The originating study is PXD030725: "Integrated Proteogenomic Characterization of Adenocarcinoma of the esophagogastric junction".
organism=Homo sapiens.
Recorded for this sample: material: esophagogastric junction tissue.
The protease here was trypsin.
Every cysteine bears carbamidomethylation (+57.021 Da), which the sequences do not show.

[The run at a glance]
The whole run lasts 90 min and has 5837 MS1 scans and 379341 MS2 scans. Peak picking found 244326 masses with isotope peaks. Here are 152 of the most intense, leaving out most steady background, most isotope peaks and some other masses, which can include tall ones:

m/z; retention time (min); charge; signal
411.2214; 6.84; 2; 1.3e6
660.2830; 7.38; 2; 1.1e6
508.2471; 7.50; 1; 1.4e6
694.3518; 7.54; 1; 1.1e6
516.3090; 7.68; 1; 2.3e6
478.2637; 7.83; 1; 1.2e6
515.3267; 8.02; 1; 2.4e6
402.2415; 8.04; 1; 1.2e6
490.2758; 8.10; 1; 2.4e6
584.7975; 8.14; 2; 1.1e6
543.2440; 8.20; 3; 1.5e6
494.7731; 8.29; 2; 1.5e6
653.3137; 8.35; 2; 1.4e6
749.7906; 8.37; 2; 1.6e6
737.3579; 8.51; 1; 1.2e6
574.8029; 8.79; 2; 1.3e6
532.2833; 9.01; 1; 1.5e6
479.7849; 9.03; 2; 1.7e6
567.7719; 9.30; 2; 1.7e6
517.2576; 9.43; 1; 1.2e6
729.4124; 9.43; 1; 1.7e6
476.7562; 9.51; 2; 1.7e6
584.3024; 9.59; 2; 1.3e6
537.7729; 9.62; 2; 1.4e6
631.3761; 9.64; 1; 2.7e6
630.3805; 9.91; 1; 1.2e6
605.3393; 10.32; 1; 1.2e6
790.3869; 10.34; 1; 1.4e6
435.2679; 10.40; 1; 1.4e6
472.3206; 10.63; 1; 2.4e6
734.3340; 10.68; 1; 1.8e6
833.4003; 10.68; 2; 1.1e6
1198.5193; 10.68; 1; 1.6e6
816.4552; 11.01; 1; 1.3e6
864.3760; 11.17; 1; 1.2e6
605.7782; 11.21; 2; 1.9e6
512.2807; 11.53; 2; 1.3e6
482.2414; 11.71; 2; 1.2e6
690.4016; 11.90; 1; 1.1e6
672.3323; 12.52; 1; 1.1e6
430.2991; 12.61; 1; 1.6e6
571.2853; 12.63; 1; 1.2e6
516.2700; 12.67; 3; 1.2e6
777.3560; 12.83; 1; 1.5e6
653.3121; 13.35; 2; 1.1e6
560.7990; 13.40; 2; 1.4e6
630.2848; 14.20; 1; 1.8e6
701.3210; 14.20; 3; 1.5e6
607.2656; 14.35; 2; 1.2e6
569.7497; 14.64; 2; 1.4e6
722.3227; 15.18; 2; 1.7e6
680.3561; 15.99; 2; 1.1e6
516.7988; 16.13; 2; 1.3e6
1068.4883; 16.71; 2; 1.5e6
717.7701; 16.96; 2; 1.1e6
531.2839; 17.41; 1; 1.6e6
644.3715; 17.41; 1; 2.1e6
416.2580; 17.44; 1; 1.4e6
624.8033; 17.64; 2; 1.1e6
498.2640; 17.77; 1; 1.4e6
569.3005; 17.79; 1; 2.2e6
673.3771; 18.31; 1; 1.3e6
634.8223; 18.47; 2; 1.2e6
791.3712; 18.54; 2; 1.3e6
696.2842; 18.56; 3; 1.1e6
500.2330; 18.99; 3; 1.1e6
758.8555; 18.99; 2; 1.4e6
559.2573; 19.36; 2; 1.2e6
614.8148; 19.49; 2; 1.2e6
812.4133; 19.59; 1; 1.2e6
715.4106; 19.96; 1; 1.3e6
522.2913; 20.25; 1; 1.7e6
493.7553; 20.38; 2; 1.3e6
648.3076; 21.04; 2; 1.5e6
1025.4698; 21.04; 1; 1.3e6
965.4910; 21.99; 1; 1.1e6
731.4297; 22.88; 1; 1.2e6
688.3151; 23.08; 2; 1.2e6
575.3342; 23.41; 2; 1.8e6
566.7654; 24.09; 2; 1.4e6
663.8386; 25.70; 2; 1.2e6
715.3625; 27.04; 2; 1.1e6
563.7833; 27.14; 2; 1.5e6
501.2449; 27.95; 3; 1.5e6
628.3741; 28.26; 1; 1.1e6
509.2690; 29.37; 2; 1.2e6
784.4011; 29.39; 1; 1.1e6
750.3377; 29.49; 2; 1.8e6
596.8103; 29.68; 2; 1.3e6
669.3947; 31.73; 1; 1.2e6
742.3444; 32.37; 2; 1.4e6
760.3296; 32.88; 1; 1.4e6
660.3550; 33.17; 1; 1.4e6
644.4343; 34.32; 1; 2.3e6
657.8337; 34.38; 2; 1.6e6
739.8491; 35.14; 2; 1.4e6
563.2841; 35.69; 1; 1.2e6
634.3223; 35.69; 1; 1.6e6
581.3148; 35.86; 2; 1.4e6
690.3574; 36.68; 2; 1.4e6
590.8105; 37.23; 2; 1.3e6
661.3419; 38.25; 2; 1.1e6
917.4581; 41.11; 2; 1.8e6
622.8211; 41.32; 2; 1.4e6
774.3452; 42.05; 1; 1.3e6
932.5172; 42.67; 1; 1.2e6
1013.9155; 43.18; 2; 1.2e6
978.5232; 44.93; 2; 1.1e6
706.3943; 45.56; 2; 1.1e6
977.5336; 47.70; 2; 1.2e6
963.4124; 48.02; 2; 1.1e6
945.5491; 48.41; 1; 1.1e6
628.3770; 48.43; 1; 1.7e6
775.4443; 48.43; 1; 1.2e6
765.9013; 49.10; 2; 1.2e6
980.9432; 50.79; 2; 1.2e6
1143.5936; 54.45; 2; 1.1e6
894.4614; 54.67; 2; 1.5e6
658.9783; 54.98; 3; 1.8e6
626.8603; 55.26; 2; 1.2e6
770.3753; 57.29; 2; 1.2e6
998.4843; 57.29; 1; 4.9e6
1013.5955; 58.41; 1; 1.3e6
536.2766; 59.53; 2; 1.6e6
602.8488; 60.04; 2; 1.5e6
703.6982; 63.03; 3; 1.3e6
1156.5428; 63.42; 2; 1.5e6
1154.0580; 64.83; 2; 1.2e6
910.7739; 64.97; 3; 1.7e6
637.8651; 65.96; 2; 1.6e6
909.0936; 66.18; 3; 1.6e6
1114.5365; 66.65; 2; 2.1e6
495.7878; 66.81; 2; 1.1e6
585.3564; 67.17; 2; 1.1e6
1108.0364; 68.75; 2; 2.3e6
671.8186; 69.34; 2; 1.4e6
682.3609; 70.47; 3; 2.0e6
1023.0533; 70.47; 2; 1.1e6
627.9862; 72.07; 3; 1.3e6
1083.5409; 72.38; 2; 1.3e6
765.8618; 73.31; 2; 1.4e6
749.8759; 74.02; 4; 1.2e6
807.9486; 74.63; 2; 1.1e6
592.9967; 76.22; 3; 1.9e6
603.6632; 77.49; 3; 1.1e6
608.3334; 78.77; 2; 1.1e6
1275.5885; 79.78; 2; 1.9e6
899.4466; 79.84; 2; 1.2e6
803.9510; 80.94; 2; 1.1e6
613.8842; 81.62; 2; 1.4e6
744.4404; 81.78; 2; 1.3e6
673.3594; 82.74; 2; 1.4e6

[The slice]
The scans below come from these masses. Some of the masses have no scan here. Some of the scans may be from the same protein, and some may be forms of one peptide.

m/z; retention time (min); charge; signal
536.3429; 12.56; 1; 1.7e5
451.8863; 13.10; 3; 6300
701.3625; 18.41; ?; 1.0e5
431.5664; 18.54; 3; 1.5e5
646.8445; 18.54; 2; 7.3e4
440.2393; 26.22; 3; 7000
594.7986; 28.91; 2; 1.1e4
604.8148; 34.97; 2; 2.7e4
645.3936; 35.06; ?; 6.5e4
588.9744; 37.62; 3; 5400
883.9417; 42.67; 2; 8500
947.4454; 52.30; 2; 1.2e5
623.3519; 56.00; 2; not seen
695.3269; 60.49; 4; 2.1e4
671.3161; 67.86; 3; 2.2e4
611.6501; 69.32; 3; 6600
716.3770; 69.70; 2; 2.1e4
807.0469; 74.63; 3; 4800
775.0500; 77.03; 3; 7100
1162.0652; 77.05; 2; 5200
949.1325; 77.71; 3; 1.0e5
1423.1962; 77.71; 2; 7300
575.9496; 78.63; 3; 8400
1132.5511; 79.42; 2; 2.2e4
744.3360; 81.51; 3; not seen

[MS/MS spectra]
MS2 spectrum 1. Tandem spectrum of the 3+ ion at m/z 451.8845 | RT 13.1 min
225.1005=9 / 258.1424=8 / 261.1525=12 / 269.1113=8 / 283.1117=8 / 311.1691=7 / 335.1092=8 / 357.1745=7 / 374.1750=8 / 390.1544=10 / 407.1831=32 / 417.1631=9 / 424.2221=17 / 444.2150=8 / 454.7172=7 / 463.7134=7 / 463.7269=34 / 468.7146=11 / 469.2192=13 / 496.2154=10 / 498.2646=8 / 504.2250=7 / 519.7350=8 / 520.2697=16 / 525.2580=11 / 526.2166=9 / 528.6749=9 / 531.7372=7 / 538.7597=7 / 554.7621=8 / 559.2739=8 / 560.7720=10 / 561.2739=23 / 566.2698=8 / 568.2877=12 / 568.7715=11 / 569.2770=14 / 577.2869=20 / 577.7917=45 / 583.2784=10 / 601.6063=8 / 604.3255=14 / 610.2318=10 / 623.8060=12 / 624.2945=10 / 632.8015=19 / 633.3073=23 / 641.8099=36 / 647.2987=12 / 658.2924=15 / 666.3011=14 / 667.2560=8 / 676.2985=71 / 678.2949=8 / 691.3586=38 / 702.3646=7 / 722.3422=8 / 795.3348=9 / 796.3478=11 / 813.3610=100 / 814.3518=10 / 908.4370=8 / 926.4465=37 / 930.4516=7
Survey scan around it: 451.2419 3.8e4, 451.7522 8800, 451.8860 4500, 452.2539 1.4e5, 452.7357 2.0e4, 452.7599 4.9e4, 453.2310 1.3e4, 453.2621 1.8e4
Interpretation: AENLLHDHYGGK
Match probability: 0.99
Peak assignments: {"y3+": 261.1525, "internal-ENL": 357.1745, "y7++": 407.1831, "y4+": 424.2221, "y8-H2O++": 454.7172, "y8++": 463.7269, "y9++": 520.2697, "y5+": 561.2739, "y10-H2O++": 568.2877, "y10-NH3++": 568.7715, "y10-NH3++ M+1": 569.2770, "y10++": 577.2869, "y11-H2O++": 632.8015, "y11-NH3++": 633.3073, "y11++": 641.8099, "y6-H2O+": 658.2924, "y6+": 676.2985, "y7-NH3+": 796.3478, "y7+": 813.3610, "y8-H2O+": 908.4370, "y8+": 926.4465, "b8+": 930.4516}

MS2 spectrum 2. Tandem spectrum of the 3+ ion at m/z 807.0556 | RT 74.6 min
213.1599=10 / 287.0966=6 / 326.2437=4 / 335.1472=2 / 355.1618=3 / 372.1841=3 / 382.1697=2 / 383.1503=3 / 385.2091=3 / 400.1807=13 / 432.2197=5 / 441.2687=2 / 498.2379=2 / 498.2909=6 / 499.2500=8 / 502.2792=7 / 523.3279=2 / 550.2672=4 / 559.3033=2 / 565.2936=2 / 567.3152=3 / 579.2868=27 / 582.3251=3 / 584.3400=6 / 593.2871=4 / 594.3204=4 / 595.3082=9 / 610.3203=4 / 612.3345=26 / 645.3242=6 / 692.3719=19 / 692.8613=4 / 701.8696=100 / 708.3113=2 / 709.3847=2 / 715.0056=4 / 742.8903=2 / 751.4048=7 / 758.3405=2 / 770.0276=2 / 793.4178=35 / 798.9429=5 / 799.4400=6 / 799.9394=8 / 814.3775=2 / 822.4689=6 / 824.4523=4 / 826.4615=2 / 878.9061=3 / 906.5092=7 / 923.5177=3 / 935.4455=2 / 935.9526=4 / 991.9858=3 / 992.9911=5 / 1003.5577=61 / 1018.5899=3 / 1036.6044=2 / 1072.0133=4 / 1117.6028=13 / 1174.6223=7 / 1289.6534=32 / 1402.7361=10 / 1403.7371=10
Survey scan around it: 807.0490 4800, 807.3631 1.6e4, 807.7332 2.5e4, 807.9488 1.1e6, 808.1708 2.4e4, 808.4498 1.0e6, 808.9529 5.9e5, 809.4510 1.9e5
Interpretation: LYCLIEIVHSDLFTQHDCR
Match probability: 0.90
Peak assignments: {"y2+": 335.1472, "b4+": 550.2672, "y11++": 708.3113, "y17+++": 715.0056, "b13-H2O++": 793.4178, "y13++": 814.3775, "y14++": 878.9061, "y15++": 935.4455, "y15++ M+1": 935.9526, "y16++": 991.9858, "y17++": 1072.0133}
Probable second peptide in the scan: LVINGNPITIFQER, 2+, precursor 807.45. Ions: b2+ 213.1599, b3+ 326.2437, y3+ 432.2197, y4+ 579.2868, y5+ 692.3719, y8+ 1003.5577, y9+ 1117.6028, y10+ 1174.6223

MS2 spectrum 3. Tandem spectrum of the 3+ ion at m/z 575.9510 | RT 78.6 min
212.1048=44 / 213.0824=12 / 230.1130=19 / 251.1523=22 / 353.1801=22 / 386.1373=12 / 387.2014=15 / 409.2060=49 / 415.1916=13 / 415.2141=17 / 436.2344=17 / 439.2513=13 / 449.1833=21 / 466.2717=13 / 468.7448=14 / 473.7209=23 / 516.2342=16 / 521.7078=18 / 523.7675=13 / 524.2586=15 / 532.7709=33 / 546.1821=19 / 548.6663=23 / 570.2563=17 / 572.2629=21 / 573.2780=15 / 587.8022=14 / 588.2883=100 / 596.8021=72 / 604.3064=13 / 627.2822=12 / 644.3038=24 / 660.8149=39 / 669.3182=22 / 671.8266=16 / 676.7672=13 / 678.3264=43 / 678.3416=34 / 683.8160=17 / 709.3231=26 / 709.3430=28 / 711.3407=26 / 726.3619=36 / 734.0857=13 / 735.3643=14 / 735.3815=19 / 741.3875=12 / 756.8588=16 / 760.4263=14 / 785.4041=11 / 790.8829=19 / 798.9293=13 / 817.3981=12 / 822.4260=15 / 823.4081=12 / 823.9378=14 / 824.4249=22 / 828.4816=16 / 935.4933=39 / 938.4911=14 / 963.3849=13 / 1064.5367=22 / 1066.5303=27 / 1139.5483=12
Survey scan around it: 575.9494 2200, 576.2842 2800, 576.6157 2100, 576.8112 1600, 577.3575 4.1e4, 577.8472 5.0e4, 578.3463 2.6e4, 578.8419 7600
Interpretation: EQLYQEIIHYFDK
Match probability: 0.99
Peak assignments: {"a2+": 230.1130, "b3-H2O+": 353.1801, "y3+": 409.2060, "b4-H2O+": 516.2342, "y8-H2O++": 523.7675, "y8-NH3++": 524.2586, "y8++": 532.7709, "y4+": 572.2629, "y9-H2O++": 587.8022, "y9-NH3++": 588.2883, "y9++": 596.8021, "b5-H2O+": 644.3038, "y10-H2O++": 669.3182, "y10++": 678.3416, "y5+": 709.3231, "y11-NH3++": 726.3619, "y7+": 935.4933, "y8+": 1064.5367}

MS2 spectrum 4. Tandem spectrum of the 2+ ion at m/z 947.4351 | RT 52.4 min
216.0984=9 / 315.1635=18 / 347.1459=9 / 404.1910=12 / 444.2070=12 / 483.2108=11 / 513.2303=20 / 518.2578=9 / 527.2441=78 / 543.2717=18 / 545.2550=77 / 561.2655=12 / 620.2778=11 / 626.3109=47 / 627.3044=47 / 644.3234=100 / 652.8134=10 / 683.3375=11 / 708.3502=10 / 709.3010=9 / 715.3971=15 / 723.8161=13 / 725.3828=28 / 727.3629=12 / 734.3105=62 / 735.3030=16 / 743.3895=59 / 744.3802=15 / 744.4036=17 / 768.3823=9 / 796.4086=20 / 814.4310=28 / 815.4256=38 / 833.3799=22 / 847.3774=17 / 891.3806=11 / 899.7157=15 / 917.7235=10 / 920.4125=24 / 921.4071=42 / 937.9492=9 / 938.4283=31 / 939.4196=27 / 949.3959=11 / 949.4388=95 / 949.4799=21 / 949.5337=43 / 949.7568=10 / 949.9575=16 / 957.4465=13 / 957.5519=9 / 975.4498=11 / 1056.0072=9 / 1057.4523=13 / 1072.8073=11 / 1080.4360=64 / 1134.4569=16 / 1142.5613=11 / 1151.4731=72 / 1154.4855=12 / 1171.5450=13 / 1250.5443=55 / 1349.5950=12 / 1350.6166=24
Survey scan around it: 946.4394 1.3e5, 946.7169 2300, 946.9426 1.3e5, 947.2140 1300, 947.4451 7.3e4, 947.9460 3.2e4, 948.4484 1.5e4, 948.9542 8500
Interpretation: SINTEVVACSVDSQFTH
Match probability: 0.95
Peak assignments: {"internal-NT": 216.0984, "b3+": 315.1635, "y3+": 404.1910, "internal-NTEV": 444.2070, "b5-H2O+": 527.2441, "b5+": 545.2550, "b6-H2O+": 626.3109, "b6-NH3+": 627.3044, "b6+": 644.3234, "a7+": 715.3971, "b7-H2O+": 725.3828, "y6+": 734.3105, "b7+": 743.3895, "b8-H2O+": 796.4086, "b8+": 814.4310, "y7+": 833.3799, "y15++": 847.3774, "y8+": 920.4125, "prec-H2O++": 938.4283, "b9-NH3+": 957.4465, "y9+": 1080.4360, "y10-NH3+": 1134.4569, "b11-H2O+": 1142.5613, "y10+": 1151.4731, "y11+": 1250.5443, "y12+": 1349.5950}

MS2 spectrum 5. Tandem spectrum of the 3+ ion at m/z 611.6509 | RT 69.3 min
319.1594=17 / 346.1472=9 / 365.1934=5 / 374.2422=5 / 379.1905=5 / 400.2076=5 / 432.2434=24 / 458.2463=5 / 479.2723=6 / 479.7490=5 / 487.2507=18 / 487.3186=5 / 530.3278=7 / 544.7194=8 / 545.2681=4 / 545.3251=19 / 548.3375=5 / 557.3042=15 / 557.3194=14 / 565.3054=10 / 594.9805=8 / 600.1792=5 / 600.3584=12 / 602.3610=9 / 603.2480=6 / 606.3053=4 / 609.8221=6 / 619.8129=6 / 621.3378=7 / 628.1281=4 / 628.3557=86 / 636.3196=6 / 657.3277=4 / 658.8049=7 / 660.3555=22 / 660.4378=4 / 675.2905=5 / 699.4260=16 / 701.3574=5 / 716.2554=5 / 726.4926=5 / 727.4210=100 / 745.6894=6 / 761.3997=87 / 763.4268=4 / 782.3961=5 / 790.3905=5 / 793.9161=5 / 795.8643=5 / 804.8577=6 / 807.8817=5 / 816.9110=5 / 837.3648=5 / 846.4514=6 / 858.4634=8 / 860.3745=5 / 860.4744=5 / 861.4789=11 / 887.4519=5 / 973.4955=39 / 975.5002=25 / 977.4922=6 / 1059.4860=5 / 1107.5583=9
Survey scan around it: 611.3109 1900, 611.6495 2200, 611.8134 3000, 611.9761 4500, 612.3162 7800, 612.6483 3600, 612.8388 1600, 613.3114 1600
Interpretation: RPFGVAVMDVTDIIN[+0.9840]GK
Match probability: 0.95
Peak assignments: {"y3+": 319.1594, "y4+": 432.2434, "b4+": 458.2463, "y9-NH3++": 479.7490, "b9++": 487.2507, "y10-NH3++": 545.2681, "y5+": 545.3251, "b5+": 557.3194, "a6+": 600.3584, "b6+": 628.3557, "b12-NH3++": 636.3196, "y6+": 660.3555, "a7+": 699.4260, "b13++": 701.3574, "b7+": 727.4210, "y7+": 761.3997, "y15++": 790.3905, "b8+": 858.4634, "y8+": 860.4744, "b9+": 973.4955, "y9+": 975.5002}

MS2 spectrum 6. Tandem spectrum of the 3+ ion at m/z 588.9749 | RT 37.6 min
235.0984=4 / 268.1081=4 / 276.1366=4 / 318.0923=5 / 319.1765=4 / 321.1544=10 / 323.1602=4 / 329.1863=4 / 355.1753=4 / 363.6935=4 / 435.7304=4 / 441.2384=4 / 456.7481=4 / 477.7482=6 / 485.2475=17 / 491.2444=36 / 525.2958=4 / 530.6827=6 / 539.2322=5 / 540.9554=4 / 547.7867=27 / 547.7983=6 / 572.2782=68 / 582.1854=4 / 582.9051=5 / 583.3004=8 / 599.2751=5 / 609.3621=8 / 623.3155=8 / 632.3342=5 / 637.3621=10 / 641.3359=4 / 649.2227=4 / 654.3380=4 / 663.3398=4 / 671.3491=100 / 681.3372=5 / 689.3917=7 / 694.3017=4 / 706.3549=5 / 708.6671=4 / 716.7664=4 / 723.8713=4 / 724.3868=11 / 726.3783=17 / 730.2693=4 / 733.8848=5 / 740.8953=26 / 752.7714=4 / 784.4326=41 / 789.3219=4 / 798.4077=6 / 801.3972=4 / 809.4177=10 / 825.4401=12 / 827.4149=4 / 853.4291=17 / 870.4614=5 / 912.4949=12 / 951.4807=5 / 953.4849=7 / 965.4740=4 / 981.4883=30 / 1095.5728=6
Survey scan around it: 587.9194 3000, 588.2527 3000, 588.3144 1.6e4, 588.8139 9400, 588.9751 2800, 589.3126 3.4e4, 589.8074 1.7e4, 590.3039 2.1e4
Interpretation: FHRPVSEQIVSFYR
Match probability: 0.99
Peak assignments: {"b5++": 319.1765, "y2-NH3+": 321.1544, "b3+": 441.2384, "y7++": 456.7481, "y3+": 485.2475, "b8++": 491.2444, "b9++": 547.7867, "y4+": 572.2782, "prec-NH3+++": 583.3004, "a5+": 609.3621, "b11-NH3++": 632.3342, "b5+": 637.3621, "y11-NH3++": 654.3380, "y5+": 671.3491, "b6+": 724.3868, "y12++": 740.8953, "y6+": 784.4326, "y13++": 809.4177, "b7+": 853.4291, "y7+": 912.4949, "a8+": 953.4849, "b8+": 981.4883}

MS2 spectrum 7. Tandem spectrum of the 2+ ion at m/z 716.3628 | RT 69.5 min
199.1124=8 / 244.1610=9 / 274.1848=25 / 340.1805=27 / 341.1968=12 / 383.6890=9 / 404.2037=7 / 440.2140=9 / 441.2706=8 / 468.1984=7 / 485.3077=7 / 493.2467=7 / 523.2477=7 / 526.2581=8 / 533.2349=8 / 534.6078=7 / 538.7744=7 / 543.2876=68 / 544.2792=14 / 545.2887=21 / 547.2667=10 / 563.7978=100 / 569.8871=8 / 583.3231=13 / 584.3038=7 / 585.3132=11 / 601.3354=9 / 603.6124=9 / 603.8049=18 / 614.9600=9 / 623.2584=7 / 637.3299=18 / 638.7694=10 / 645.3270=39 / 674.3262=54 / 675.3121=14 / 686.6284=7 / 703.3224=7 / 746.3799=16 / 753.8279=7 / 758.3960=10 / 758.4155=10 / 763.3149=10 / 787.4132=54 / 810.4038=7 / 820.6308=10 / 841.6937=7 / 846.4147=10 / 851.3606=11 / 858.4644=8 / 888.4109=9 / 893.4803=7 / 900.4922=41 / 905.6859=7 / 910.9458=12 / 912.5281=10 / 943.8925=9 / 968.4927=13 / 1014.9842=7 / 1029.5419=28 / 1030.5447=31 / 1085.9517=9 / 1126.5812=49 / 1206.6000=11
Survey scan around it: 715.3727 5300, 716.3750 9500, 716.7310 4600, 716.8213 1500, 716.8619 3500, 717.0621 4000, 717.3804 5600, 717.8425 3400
Interpretation: TGFPEIIMPGDVR
Match probability: 0.99
Peak assignments: {"y2+": 274.1848, "y5-NH3+": 526.2581, "y5+": 543.2876, "y10++": 563.7978, "y11++": 637.3299, "b6+": 645.3270, "y6+": 674.3262, "b7+": 758.4155, "y7+": 787.4132, "y8+": 900.4922, "b9-H2O+": 968.4927, "y9+": 1029.5419, "y9+ M+1": 1030.5447, "y10+": 1126.5812}

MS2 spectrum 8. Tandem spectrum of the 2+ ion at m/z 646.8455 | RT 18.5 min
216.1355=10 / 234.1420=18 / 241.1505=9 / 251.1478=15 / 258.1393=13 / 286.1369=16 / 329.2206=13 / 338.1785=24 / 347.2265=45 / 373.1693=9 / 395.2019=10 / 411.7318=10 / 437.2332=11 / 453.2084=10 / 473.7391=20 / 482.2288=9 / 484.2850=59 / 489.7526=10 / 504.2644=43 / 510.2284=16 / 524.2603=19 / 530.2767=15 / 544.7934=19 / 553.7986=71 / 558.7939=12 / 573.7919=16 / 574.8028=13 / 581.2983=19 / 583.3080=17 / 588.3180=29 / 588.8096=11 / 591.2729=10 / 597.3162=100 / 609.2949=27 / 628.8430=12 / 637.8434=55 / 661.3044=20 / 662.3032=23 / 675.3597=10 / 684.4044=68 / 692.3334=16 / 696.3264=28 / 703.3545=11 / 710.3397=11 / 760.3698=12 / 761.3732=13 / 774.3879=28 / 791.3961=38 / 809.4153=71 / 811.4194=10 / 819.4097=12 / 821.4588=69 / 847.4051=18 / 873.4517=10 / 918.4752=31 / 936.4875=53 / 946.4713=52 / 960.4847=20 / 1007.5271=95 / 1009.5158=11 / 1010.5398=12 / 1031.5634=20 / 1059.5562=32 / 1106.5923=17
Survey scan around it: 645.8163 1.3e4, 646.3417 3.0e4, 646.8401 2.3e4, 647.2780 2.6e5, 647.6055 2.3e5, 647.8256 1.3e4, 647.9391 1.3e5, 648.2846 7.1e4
Interpretation: VSVADHSLHLSK
Match probability: 0.99
Peak assignments: {"y2-H2O+": 216.1355, "y2+": 234.1420, "internal-LH": 251.1478, "internal-VAD": 286.1369, "y3-H2O+": 329.2206, "internal-HSL": 338.1785, "y3+": 347.2265, "internal-SVAD": 373.1693, "internal-DHSL": 453.2084, "b9++": 473.7391, "y4+": 484.2850, "y9++": 504.2644, "b10++": 530.2767, "y10-H2O++": 544.7934, "y10++": 553.7986, "b11++": 573.7919, "a6+": 581.2983, "y11-H2O++": 588.3180, "y11-NH3++": 588.8096, "y11++": 597.3162, "b6+": 609.2949, "prec-H2O++": 637.8434, "y6+": 684.4044, "b7+": 696.3264, "b8-H2O+": 791.3961, "b8+": 809.4153, "y7+": 821.4588, "y8-H2O+": 918.4752, "y8+": 936.4875, "b9+": 946.4713, "y9+": 1007.5271, "a10+": 1031.5634, "b10+": 1059.5562, "y10+": 1106.5923}

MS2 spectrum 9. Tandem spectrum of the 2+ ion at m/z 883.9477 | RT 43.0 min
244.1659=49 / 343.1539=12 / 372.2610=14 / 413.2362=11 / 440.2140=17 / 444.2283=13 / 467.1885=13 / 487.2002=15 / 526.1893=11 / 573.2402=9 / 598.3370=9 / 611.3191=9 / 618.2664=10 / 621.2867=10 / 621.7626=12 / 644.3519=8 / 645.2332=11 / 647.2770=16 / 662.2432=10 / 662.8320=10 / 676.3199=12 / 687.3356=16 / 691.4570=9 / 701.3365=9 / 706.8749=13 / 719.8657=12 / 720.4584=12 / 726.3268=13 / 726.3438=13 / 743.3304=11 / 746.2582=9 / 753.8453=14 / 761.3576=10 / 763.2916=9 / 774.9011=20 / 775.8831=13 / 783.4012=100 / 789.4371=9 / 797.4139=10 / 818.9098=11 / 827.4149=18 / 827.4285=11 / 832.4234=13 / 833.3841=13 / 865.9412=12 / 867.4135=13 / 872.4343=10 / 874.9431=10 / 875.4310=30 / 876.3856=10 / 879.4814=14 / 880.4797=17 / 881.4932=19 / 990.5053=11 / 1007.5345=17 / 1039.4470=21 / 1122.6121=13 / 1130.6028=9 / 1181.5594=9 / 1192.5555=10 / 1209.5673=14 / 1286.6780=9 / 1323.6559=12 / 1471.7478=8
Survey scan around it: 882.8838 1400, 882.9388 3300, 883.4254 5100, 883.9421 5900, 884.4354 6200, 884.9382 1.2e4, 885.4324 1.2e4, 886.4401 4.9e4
Interpretation: NSPGQYIQCFTVKPK
Match probability: 0.90
Peak assignments: {"y2+": 244.1659, "y3+": 372.2610, "b5-NH3+": 467.1885, "b6+": 647.2770, "b7-NH3+": 743.3304, "y13-NH3++": 774.9011, "prec-H2O++": 874.9431, "prec-NH3++": 875.4310, "y7+": 879.4814, "y8-NH3+": 990.5053, "y8+": 1007.5345}

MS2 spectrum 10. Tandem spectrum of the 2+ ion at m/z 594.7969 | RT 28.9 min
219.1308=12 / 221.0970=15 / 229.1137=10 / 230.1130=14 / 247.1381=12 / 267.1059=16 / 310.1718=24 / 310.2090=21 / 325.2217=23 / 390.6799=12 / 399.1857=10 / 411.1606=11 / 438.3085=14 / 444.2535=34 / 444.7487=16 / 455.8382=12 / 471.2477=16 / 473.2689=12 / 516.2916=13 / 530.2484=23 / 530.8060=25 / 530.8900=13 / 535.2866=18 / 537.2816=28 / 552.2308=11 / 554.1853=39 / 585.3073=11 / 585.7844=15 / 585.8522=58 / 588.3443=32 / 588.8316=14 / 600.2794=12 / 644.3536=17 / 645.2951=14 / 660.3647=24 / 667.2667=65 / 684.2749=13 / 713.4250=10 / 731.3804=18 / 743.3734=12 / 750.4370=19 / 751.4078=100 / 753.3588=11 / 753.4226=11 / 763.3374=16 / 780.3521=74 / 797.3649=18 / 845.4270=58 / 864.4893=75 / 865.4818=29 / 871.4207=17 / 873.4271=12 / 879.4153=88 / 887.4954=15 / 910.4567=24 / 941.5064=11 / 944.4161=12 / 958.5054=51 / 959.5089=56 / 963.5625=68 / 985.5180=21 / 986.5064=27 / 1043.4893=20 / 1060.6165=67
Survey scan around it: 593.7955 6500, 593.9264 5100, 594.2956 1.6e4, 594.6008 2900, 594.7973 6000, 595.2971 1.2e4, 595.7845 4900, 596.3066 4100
Interpretation: DGEHDLIVYK
Match probability: 0.99
Peak assignments: {"y2+": 310.1718, "b7++": 390.6799, "y7++": 444.2535, "y9++": 537.2816, "b5+": 554.1853, "prec-H2O++": 585.7844, "b6+": 667.2667, "y6+": 750.4370, "b7+": 780.3521, "b8+": 879.4153, "y7+": 887.4954}

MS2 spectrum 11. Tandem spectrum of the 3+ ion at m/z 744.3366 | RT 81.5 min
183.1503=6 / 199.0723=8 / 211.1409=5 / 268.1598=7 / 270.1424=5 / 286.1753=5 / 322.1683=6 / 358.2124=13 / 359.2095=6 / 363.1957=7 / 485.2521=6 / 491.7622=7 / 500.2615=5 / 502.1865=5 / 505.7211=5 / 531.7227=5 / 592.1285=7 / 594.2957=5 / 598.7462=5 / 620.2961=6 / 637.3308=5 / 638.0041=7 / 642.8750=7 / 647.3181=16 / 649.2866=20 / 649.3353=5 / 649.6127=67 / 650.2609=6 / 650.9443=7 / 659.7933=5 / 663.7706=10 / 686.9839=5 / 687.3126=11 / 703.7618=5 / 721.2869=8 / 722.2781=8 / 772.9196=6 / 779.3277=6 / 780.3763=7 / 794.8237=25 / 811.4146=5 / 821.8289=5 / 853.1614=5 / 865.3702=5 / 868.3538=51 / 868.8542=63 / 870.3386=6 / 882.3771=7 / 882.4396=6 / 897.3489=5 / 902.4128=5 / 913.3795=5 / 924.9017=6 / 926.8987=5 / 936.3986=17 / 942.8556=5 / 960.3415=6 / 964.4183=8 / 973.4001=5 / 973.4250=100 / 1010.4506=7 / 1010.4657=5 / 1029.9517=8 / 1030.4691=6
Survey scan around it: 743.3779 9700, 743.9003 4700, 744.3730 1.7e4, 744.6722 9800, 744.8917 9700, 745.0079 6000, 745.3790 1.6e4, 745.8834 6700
Interpretation: ATIPIFFDMMQCEFHSTR
Match probability: 0.99
Peak assignments: {"b3+": 286.1753, "internal-PIF": 358.2124, "y3+": 363.1957, "y4+": 500.2615, "y5+": 647.3181, "y15+++": 649.2866, "y10++": 663.7706, "y11++": 721.2869, "y12++": 794.8237, "y13++": 868.3538, "y13++ M+1": 868.8542, "y14++": 924.9017, "y7+": 936.3986, "y15-H2O++": 964.4183, "y15++": 973.4250, "y16++": 1029.9517}

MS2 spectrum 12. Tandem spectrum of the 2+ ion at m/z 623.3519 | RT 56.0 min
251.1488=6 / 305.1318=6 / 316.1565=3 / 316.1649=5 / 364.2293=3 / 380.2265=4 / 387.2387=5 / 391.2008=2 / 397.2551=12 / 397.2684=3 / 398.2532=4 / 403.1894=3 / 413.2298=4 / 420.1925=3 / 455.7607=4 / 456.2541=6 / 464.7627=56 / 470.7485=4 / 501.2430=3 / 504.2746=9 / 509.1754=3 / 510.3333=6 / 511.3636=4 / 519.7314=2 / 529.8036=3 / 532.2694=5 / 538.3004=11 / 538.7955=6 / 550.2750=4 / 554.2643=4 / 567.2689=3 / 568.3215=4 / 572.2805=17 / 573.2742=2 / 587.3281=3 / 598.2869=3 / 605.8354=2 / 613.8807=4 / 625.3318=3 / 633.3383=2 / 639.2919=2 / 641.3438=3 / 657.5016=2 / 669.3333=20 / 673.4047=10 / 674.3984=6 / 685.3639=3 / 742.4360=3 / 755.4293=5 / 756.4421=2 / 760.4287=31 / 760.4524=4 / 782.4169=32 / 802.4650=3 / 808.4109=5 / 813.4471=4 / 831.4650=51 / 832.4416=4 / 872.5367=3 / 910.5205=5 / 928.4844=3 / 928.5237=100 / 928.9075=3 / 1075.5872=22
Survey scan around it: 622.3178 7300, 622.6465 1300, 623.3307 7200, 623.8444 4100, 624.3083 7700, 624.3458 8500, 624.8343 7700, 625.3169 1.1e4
Interpretation: GIFPASYIHLK
Match probability: 0.99
Peak assignments: {"internal-IH": 251.1488, "internal-FPA": 316.1649, "internal-IHL": 364.2293, "y3-NH3+": 380.2265, "y3+": 397.2551, "y8-H2O++": 455.7607, "y8-NH3++": 456.2541, "y8++": 464.7627, "internal-SYIH": 501.2430, "y4+": 510.3333, "internal-PASYI": 532.2694, "y9++": 538.3004, "internal-PASYIH": 669.3333, "y5+": 673.4047, "y6-H2O+": 742.4360, "y6+": 760.4287, "y7-H2O+": 813.4471, "y7+": 831.4650, "y8-H2O+": 910.5205, "y8+": 928.5237, "y9+": 1075.5872}

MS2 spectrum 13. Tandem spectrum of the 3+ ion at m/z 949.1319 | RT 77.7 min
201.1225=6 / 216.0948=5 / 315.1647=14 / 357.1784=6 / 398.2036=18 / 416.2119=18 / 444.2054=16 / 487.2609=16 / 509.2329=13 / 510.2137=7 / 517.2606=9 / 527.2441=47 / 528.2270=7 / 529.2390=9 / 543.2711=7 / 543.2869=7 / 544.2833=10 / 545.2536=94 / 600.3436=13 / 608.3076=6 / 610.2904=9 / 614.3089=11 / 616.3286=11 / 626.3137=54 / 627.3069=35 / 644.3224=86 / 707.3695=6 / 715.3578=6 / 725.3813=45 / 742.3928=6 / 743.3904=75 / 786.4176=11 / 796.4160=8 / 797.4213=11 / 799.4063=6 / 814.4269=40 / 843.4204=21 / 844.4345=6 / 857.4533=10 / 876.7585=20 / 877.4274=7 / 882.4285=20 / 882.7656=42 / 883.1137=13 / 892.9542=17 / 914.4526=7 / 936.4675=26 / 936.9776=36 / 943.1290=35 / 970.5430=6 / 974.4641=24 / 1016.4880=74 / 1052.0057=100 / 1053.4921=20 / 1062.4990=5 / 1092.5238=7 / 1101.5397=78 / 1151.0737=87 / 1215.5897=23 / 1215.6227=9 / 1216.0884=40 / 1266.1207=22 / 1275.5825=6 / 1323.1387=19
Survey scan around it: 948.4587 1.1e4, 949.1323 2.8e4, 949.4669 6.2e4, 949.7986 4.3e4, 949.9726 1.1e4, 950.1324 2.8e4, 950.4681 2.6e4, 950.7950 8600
Compared with scan 4, this peptide measures about 951.52 Da heavier. Recurring here: that scan's b3+, b5+, b6+, b7+ and b8+. Moved by the same mass, divided by the ion's charge: that scan's y15++ to 1323.1387 (y23++ here).
Interpretation: SINTEVVACSVDSQFTHLAWINTPR
Match probability: 0.99
Peak assignments: {"b2+": 201.1225, "internal-NT": 216.0948, "b3+": 315.1647, "b4-H2O+": 398.2036, "b4+": 416.2119, "internal-NTEV": 444.2054, "y4+": 487.2609, "a5+": 517.2606, "b5-H2O+": 527.2441, "b5-NH3+": 528.2270, "b5+": 545.2536, "y5+": 600.3436, "a6+": 616.3286, "b6-H2O+": 626.3137, "b6+": 644.3224, "b7-H2O+": 725.3813, "y12++": 742.3928, "b7+": 743.3904, "y6+": 786.4176, "b8-H2O+": 796.4160, "b8+": 814.4269, "y14++": 843.4204, "y7+": 857.4533, "y23+++": 882.4285, "y23+++ M+1": 882.7656, "y15++": 892.9542, "y16++": 936.4675, "y16++ M+1": 936.9776, "prec-H2O+++": 943.1290, "y8+": 970.5430, "b9+": 974.4641, "y17++": 1016.4880, "y18++": 1052.0057, "y19-H2O++": 1092.5238, "y19++": 1101.5397, "y20++": 1151.0737, "y21++": 1215.5897, "y21++ M+1": 1216.0884, "y22++": 1266.1207, "b12+": 1275.5825, "y23++": 1323.1387}

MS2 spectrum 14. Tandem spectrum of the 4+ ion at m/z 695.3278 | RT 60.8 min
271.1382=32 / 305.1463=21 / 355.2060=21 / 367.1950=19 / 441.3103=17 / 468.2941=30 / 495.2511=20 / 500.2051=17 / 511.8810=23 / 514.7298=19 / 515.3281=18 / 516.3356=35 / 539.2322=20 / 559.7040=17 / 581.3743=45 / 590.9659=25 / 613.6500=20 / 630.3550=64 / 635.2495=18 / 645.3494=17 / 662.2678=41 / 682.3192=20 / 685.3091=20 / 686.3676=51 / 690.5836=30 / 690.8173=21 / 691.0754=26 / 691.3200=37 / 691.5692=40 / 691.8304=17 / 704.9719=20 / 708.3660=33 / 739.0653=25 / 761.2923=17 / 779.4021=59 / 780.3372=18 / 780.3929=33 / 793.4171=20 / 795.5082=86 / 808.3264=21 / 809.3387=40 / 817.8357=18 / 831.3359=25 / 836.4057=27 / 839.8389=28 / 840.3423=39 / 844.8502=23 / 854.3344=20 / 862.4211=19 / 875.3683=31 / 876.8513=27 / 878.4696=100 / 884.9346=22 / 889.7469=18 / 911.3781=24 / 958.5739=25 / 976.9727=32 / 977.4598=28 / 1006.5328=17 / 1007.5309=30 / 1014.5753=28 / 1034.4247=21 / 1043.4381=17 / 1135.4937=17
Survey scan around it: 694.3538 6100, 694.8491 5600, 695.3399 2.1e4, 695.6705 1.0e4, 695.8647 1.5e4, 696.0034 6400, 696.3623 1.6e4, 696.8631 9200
Interpretation: LCDLHKECDNYTEAAYTLLLHAK
Match probability: 0.90
Peak assignments: {"y3+": 355.2060, "y4+": 468.2941, "y5+": 581.3743, "prec-NH3++++": 691.0754, "prec-NH3++++ M+1": 691.3200, "prec-NH3++++ M+2": 691.5692, "y7+": 795.5082, "b13-NH3++": 831.3359, "b13++": 839.8389, "b13++ M+1": 840.3423, "b14++": 875.3683, "y8+": 958.5739, "b17-NH3++": 1034.4247}

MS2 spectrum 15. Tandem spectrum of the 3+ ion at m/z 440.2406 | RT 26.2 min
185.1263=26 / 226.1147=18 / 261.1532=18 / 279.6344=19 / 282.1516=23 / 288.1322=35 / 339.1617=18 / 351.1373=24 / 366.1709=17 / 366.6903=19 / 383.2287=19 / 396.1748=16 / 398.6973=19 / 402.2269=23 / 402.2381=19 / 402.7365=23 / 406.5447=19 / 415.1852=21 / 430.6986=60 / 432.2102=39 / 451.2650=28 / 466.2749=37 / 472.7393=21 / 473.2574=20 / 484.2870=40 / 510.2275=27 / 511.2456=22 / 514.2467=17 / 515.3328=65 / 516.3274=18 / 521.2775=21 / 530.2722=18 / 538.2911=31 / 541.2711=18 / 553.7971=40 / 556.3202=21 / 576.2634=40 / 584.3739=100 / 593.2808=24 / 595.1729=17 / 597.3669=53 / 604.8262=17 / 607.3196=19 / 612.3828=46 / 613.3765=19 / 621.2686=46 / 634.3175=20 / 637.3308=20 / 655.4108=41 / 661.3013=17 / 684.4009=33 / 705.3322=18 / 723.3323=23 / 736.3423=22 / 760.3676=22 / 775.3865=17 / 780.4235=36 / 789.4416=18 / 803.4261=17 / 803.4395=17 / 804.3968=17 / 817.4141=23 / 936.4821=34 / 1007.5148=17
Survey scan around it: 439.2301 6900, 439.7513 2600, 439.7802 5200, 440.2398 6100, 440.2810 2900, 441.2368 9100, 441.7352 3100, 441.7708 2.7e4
Against scan 8, the neutral mass is about 26.02 Da heavier. The peaks in common include scan 8's y4+, y6+, y8+, y9+ and y10++.
Interpretation: [+26.0157]-VSVADHSLHLSK
Match probability: 0.80
Peak assignments: {"a2+": 185.1263, "b4+": 383.2287, "y7-H2O++": 402.2269, "internal-SLHL": 451.2650, "y4-H2O+": 466.2749, "y4+": 484.2870, "y10++": 553.7971, "y5+": 597.3669, "y6+": 684.4009, "y7-H2O+": 803.4395, "b8-H2O+": 817.4141, "y8+": 936.4821, "y9+": 1007.5148}

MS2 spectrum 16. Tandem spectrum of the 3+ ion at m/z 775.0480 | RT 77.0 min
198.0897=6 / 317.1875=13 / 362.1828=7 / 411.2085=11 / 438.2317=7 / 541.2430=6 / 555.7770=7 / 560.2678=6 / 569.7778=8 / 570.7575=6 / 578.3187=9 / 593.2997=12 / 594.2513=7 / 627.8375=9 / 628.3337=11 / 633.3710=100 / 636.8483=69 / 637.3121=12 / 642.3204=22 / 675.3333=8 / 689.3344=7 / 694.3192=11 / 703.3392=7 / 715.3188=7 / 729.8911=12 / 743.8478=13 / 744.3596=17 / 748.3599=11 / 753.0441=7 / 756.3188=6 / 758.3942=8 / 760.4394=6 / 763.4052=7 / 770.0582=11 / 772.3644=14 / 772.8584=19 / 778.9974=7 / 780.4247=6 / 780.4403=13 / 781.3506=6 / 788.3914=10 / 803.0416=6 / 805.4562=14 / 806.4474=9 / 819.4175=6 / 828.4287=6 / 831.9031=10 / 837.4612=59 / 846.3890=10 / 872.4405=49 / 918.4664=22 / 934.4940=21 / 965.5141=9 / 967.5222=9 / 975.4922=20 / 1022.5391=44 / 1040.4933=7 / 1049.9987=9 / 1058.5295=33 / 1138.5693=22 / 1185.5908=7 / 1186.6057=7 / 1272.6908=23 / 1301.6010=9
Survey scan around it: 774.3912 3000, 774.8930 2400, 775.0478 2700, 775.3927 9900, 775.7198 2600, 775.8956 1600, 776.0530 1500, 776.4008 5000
Interpretation: PKPDYFAVGYYGQGFPTFLR
Match probability: 0.99
Peak assignments: {"y5++": 317.1875, "b4+": 438.2317, "b10++": 569.7778, "y10++": 593.2997, "internal-PDYFA": 594.2513, "y5+": 633.3710, "b11-H2O++": 642.3204, "y12++": 703.3392, "b13++": 743.8478, "y13-NH3++": 744.3596, "b6+": 748.3599, "y6-NH3+": 763.4052, "b14++": 772.3644, "y6+": 780.4403, "y14++": 788.3914, "b7+": 819.4175, "y7+": 837.4612, "b8+": 918.4664, "y8+": 965.5141, "b9+": 975.4922, "y9+": 1022.5391, "y18-H2O++": 1040.4933, "b10+": 1138.5693, "y10+": 1185.5908, "b11+": 1301.6010}

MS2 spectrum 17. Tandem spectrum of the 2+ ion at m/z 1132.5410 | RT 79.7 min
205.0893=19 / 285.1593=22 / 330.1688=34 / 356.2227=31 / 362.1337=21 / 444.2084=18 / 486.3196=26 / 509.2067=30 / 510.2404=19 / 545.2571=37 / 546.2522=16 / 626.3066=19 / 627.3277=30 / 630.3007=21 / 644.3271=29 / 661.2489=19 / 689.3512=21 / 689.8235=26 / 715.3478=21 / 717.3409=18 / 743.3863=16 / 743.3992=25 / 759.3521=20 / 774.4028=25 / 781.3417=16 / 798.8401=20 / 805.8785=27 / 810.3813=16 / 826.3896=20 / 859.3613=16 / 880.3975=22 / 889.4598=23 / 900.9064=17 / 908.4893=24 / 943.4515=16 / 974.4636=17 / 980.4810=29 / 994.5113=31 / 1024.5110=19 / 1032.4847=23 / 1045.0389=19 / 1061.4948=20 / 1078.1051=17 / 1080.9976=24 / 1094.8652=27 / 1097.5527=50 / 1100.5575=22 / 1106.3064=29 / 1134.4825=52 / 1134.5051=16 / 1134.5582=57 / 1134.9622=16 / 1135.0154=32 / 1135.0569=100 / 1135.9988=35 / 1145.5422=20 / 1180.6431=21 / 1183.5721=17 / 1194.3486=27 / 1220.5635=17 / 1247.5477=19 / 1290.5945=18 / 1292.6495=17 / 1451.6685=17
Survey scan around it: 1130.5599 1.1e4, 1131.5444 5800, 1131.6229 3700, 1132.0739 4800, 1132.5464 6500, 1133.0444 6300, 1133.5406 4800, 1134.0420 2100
Relative to scan 4, the neutral mass is about 370.21 Da heavier. The peaks in common include that scan's b5+, b6+ and b7+. Moved by the same mass, divided by the ion's charge: that scan's y3+ to 774.4028 (y6+ here), y15++ to 1032.4847 (y18++ here).
Interpretation: SINTEVVACSVDSQFTHLAW
Match probability: 0.80
Peak assignments: {"b5+": 545.2571, "b6-H2O+": 626.3066, "y5+": 627.3277, "b6+": 644.3271, "b7+": 743.3992, "y6+": 774.4028, "b9+": 974.4636, "y18++": 1032.4847, "b10+": 1061.4948}

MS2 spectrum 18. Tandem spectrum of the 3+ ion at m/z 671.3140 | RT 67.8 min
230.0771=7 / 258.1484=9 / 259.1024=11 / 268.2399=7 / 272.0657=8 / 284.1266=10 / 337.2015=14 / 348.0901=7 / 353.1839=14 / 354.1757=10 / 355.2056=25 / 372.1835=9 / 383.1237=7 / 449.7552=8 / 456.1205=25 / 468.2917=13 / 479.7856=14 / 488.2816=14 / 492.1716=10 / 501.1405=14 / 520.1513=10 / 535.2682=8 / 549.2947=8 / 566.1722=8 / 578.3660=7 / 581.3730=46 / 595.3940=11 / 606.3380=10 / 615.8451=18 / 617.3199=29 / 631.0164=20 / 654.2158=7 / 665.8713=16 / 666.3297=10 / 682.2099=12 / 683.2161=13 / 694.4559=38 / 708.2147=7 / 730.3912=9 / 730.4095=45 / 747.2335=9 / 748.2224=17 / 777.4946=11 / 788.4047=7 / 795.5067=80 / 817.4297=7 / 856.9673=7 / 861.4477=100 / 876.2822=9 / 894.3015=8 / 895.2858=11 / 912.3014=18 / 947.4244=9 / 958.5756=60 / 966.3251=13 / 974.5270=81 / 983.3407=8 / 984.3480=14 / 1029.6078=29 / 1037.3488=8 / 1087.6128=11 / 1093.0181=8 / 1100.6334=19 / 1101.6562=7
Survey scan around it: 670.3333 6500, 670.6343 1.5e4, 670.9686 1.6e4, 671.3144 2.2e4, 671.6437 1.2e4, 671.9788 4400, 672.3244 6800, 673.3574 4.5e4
Against scan 14, the neutral mass is about 766.36 Da lighter. Recurring here: that scan's y3+, y4+, y5+, y7+ and y8+.
Interpretation: ECDNYTEAAYTLLLHAK
Match probability: 0.99
Peak assignments: {"internal-DN": 230.0771, "b2-H2O+": 272.0657, "y3+": 355.2056, "y4+": 468.2917, "y8++": 479.7856, "b4-H2O+": 501.1405, "y5+": 581.3730, "y11-H2O++": 606.3380, "a5+": 654.2158, "y12++": 665.8713, "b5+": 682.2099, "y6+": 694.4559, "y7-H2O+": 777.4946, "y7+": 795.5067, "b7-H2O+": 894.3015, "b7-NH3+": 895.2858, "b7+": 912.3014, "y8+": 958.5756, "b8-NH3+": 966.3251, "b8+": 983.3407, "y9+": 1029.6078, "b9-NH3+": 1037.3488, "y10+": 1100.6334}

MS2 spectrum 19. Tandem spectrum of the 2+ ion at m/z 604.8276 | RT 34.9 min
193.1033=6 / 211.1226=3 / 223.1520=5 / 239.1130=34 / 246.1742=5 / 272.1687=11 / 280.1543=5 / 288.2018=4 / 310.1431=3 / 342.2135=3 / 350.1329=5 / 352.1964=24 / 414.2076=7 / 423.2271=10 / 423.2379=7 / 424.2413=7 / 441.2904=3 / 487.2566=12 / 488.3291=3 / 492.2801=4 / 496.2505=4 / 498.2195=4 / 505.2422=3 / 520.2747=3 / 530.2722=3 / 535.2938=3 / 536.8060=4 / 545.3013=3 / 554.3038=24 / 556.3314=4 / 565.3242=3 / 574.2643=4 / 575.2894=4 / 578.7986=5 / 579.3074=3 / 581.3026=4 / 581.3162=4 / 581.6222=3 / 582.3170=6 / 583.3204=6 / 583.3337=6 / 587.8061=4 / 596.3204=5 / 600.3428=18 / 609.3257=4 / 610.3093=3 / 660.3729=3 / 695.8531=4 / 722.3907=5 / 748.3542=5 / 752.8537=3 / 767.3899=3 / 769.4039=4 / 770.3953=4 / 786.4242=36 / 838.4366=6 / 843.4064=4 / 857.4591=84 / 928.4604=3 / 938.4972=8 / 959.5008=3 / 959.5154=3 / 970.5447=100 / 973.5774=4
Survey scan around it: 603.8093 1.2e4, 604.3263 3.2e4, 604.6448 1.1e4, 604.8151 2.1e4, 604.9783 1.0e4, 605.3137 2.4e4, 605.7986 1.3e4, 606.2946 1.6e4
Compared with scan 13, this peptide measures about 1636.73 Da lighter. Recurring here: that scan's y4+, y5+, y6+, y7+ and y8+.
Interpretation: THLAWINTPR
Match probability: 0.99
Peak assignments: {"b2+": 239.1130, "y2+": 272.1687, "b3+": 352.1964, "b4+": 423.2379, "y4+": 487.2566, "y9-H2O++": 545.3013, "y9++": 554.3038, "y5-NH3+": 583.3204, "prec-NH3++": 596.3204, "y5+": 600.3428, "b6+": 722.3907, "y6-NH3+": 769.4039, "y6+": 786.4242, "y7+": 857.4591, "y8+": 970.5447}

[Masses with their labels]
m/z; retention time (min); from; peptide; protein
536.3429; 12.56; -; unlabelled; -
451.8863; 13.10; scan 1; AENLLHDHYGGK; POFUT2
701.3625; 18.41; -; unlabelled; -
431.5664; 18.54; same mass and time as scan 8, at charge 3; VSVADHSLHLSK; PRDX4
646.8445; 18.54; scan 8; VSVADHSLHLSK; PRDX4
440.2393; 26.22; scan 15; [+26.0157]-VSVADHSLHLSK (uncertain); PRDX4, if the peptide is right
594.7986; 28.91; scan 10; DGEHDLIVYK; DOCK1
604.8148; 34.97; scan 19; THLAWINTPR; PRDX4 (or a close relative)
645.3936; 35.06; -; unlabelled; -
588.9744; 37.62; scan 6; FHRPVSEQIVSFYR; DOCK1
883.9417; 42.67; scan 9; NSPGQYIQCFTVKPK; DOCK1
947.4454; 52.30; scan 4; SINTEVVACSVDSQFTH; PRDX4
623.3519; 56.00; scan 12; GIFPASYIHLK; DOCK1
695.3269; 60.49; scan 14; LCDLHKECDNYTEAAYTLLLHAK; DOCK1
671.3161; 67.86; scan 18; ECDNYTEAAYTLLLHAK; DOCK1
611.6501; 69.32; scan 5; RPFGVAVMDVTDIIN[+0.9840]GK; DOCK1
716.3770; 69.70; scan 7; TGFPEIIMPGDVR; DOCK1
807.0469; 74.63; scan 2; LYCLIEIVHSDLFTQHDCR; DOCK1
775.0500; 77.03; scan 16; PKPDYFAVGYYGQGFPTFLR; DOCK1
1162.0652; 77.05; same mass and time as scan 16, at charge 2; PKPDYFAVGYYGQGFPTFLR; DOCK1
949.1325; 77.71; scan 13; SINTEVVACSVDSQFTHLAWINTPR; PRDX4
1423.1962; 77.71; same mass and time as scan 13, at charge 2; SINTEVVACSVDSQFTHLAWINTPR; PRDX4
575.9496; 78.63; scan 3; EQLYQEIIHYFDK; DOCK1
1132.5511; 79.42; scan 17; SINTEVVACSVDSQFTHLAW (uncertain); PRDX4, if the peptide is right
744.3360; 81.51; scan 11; ATIPIFFDMMQCEFHSTR; DOCK1

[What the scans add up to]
- Scans 2, 3, 5, 6, 7, 9, 10, 11, 12, 14, 16 and 18: 12 peptides of Dedicator of cytokinesis protein 1 (DOCK1, Q14185). These scans cover residues 58-68, 323-339, 413-425, 546-555, 838-856, 1102-1119, 1223-1245, 1274-1286, 1334-1353, 1396-1410 and 1417-1430 of its 1865 residues.
- Scans 4, 8, 13 and 19: 4 peptides of Peroxiredoxin-4 (PRDX4, Q13162). These scans cover residues 67-78 and 140-164 of its 271 residues. 1 of the peptides could also come from a close relative. Scans 15 and 17 may belong here too.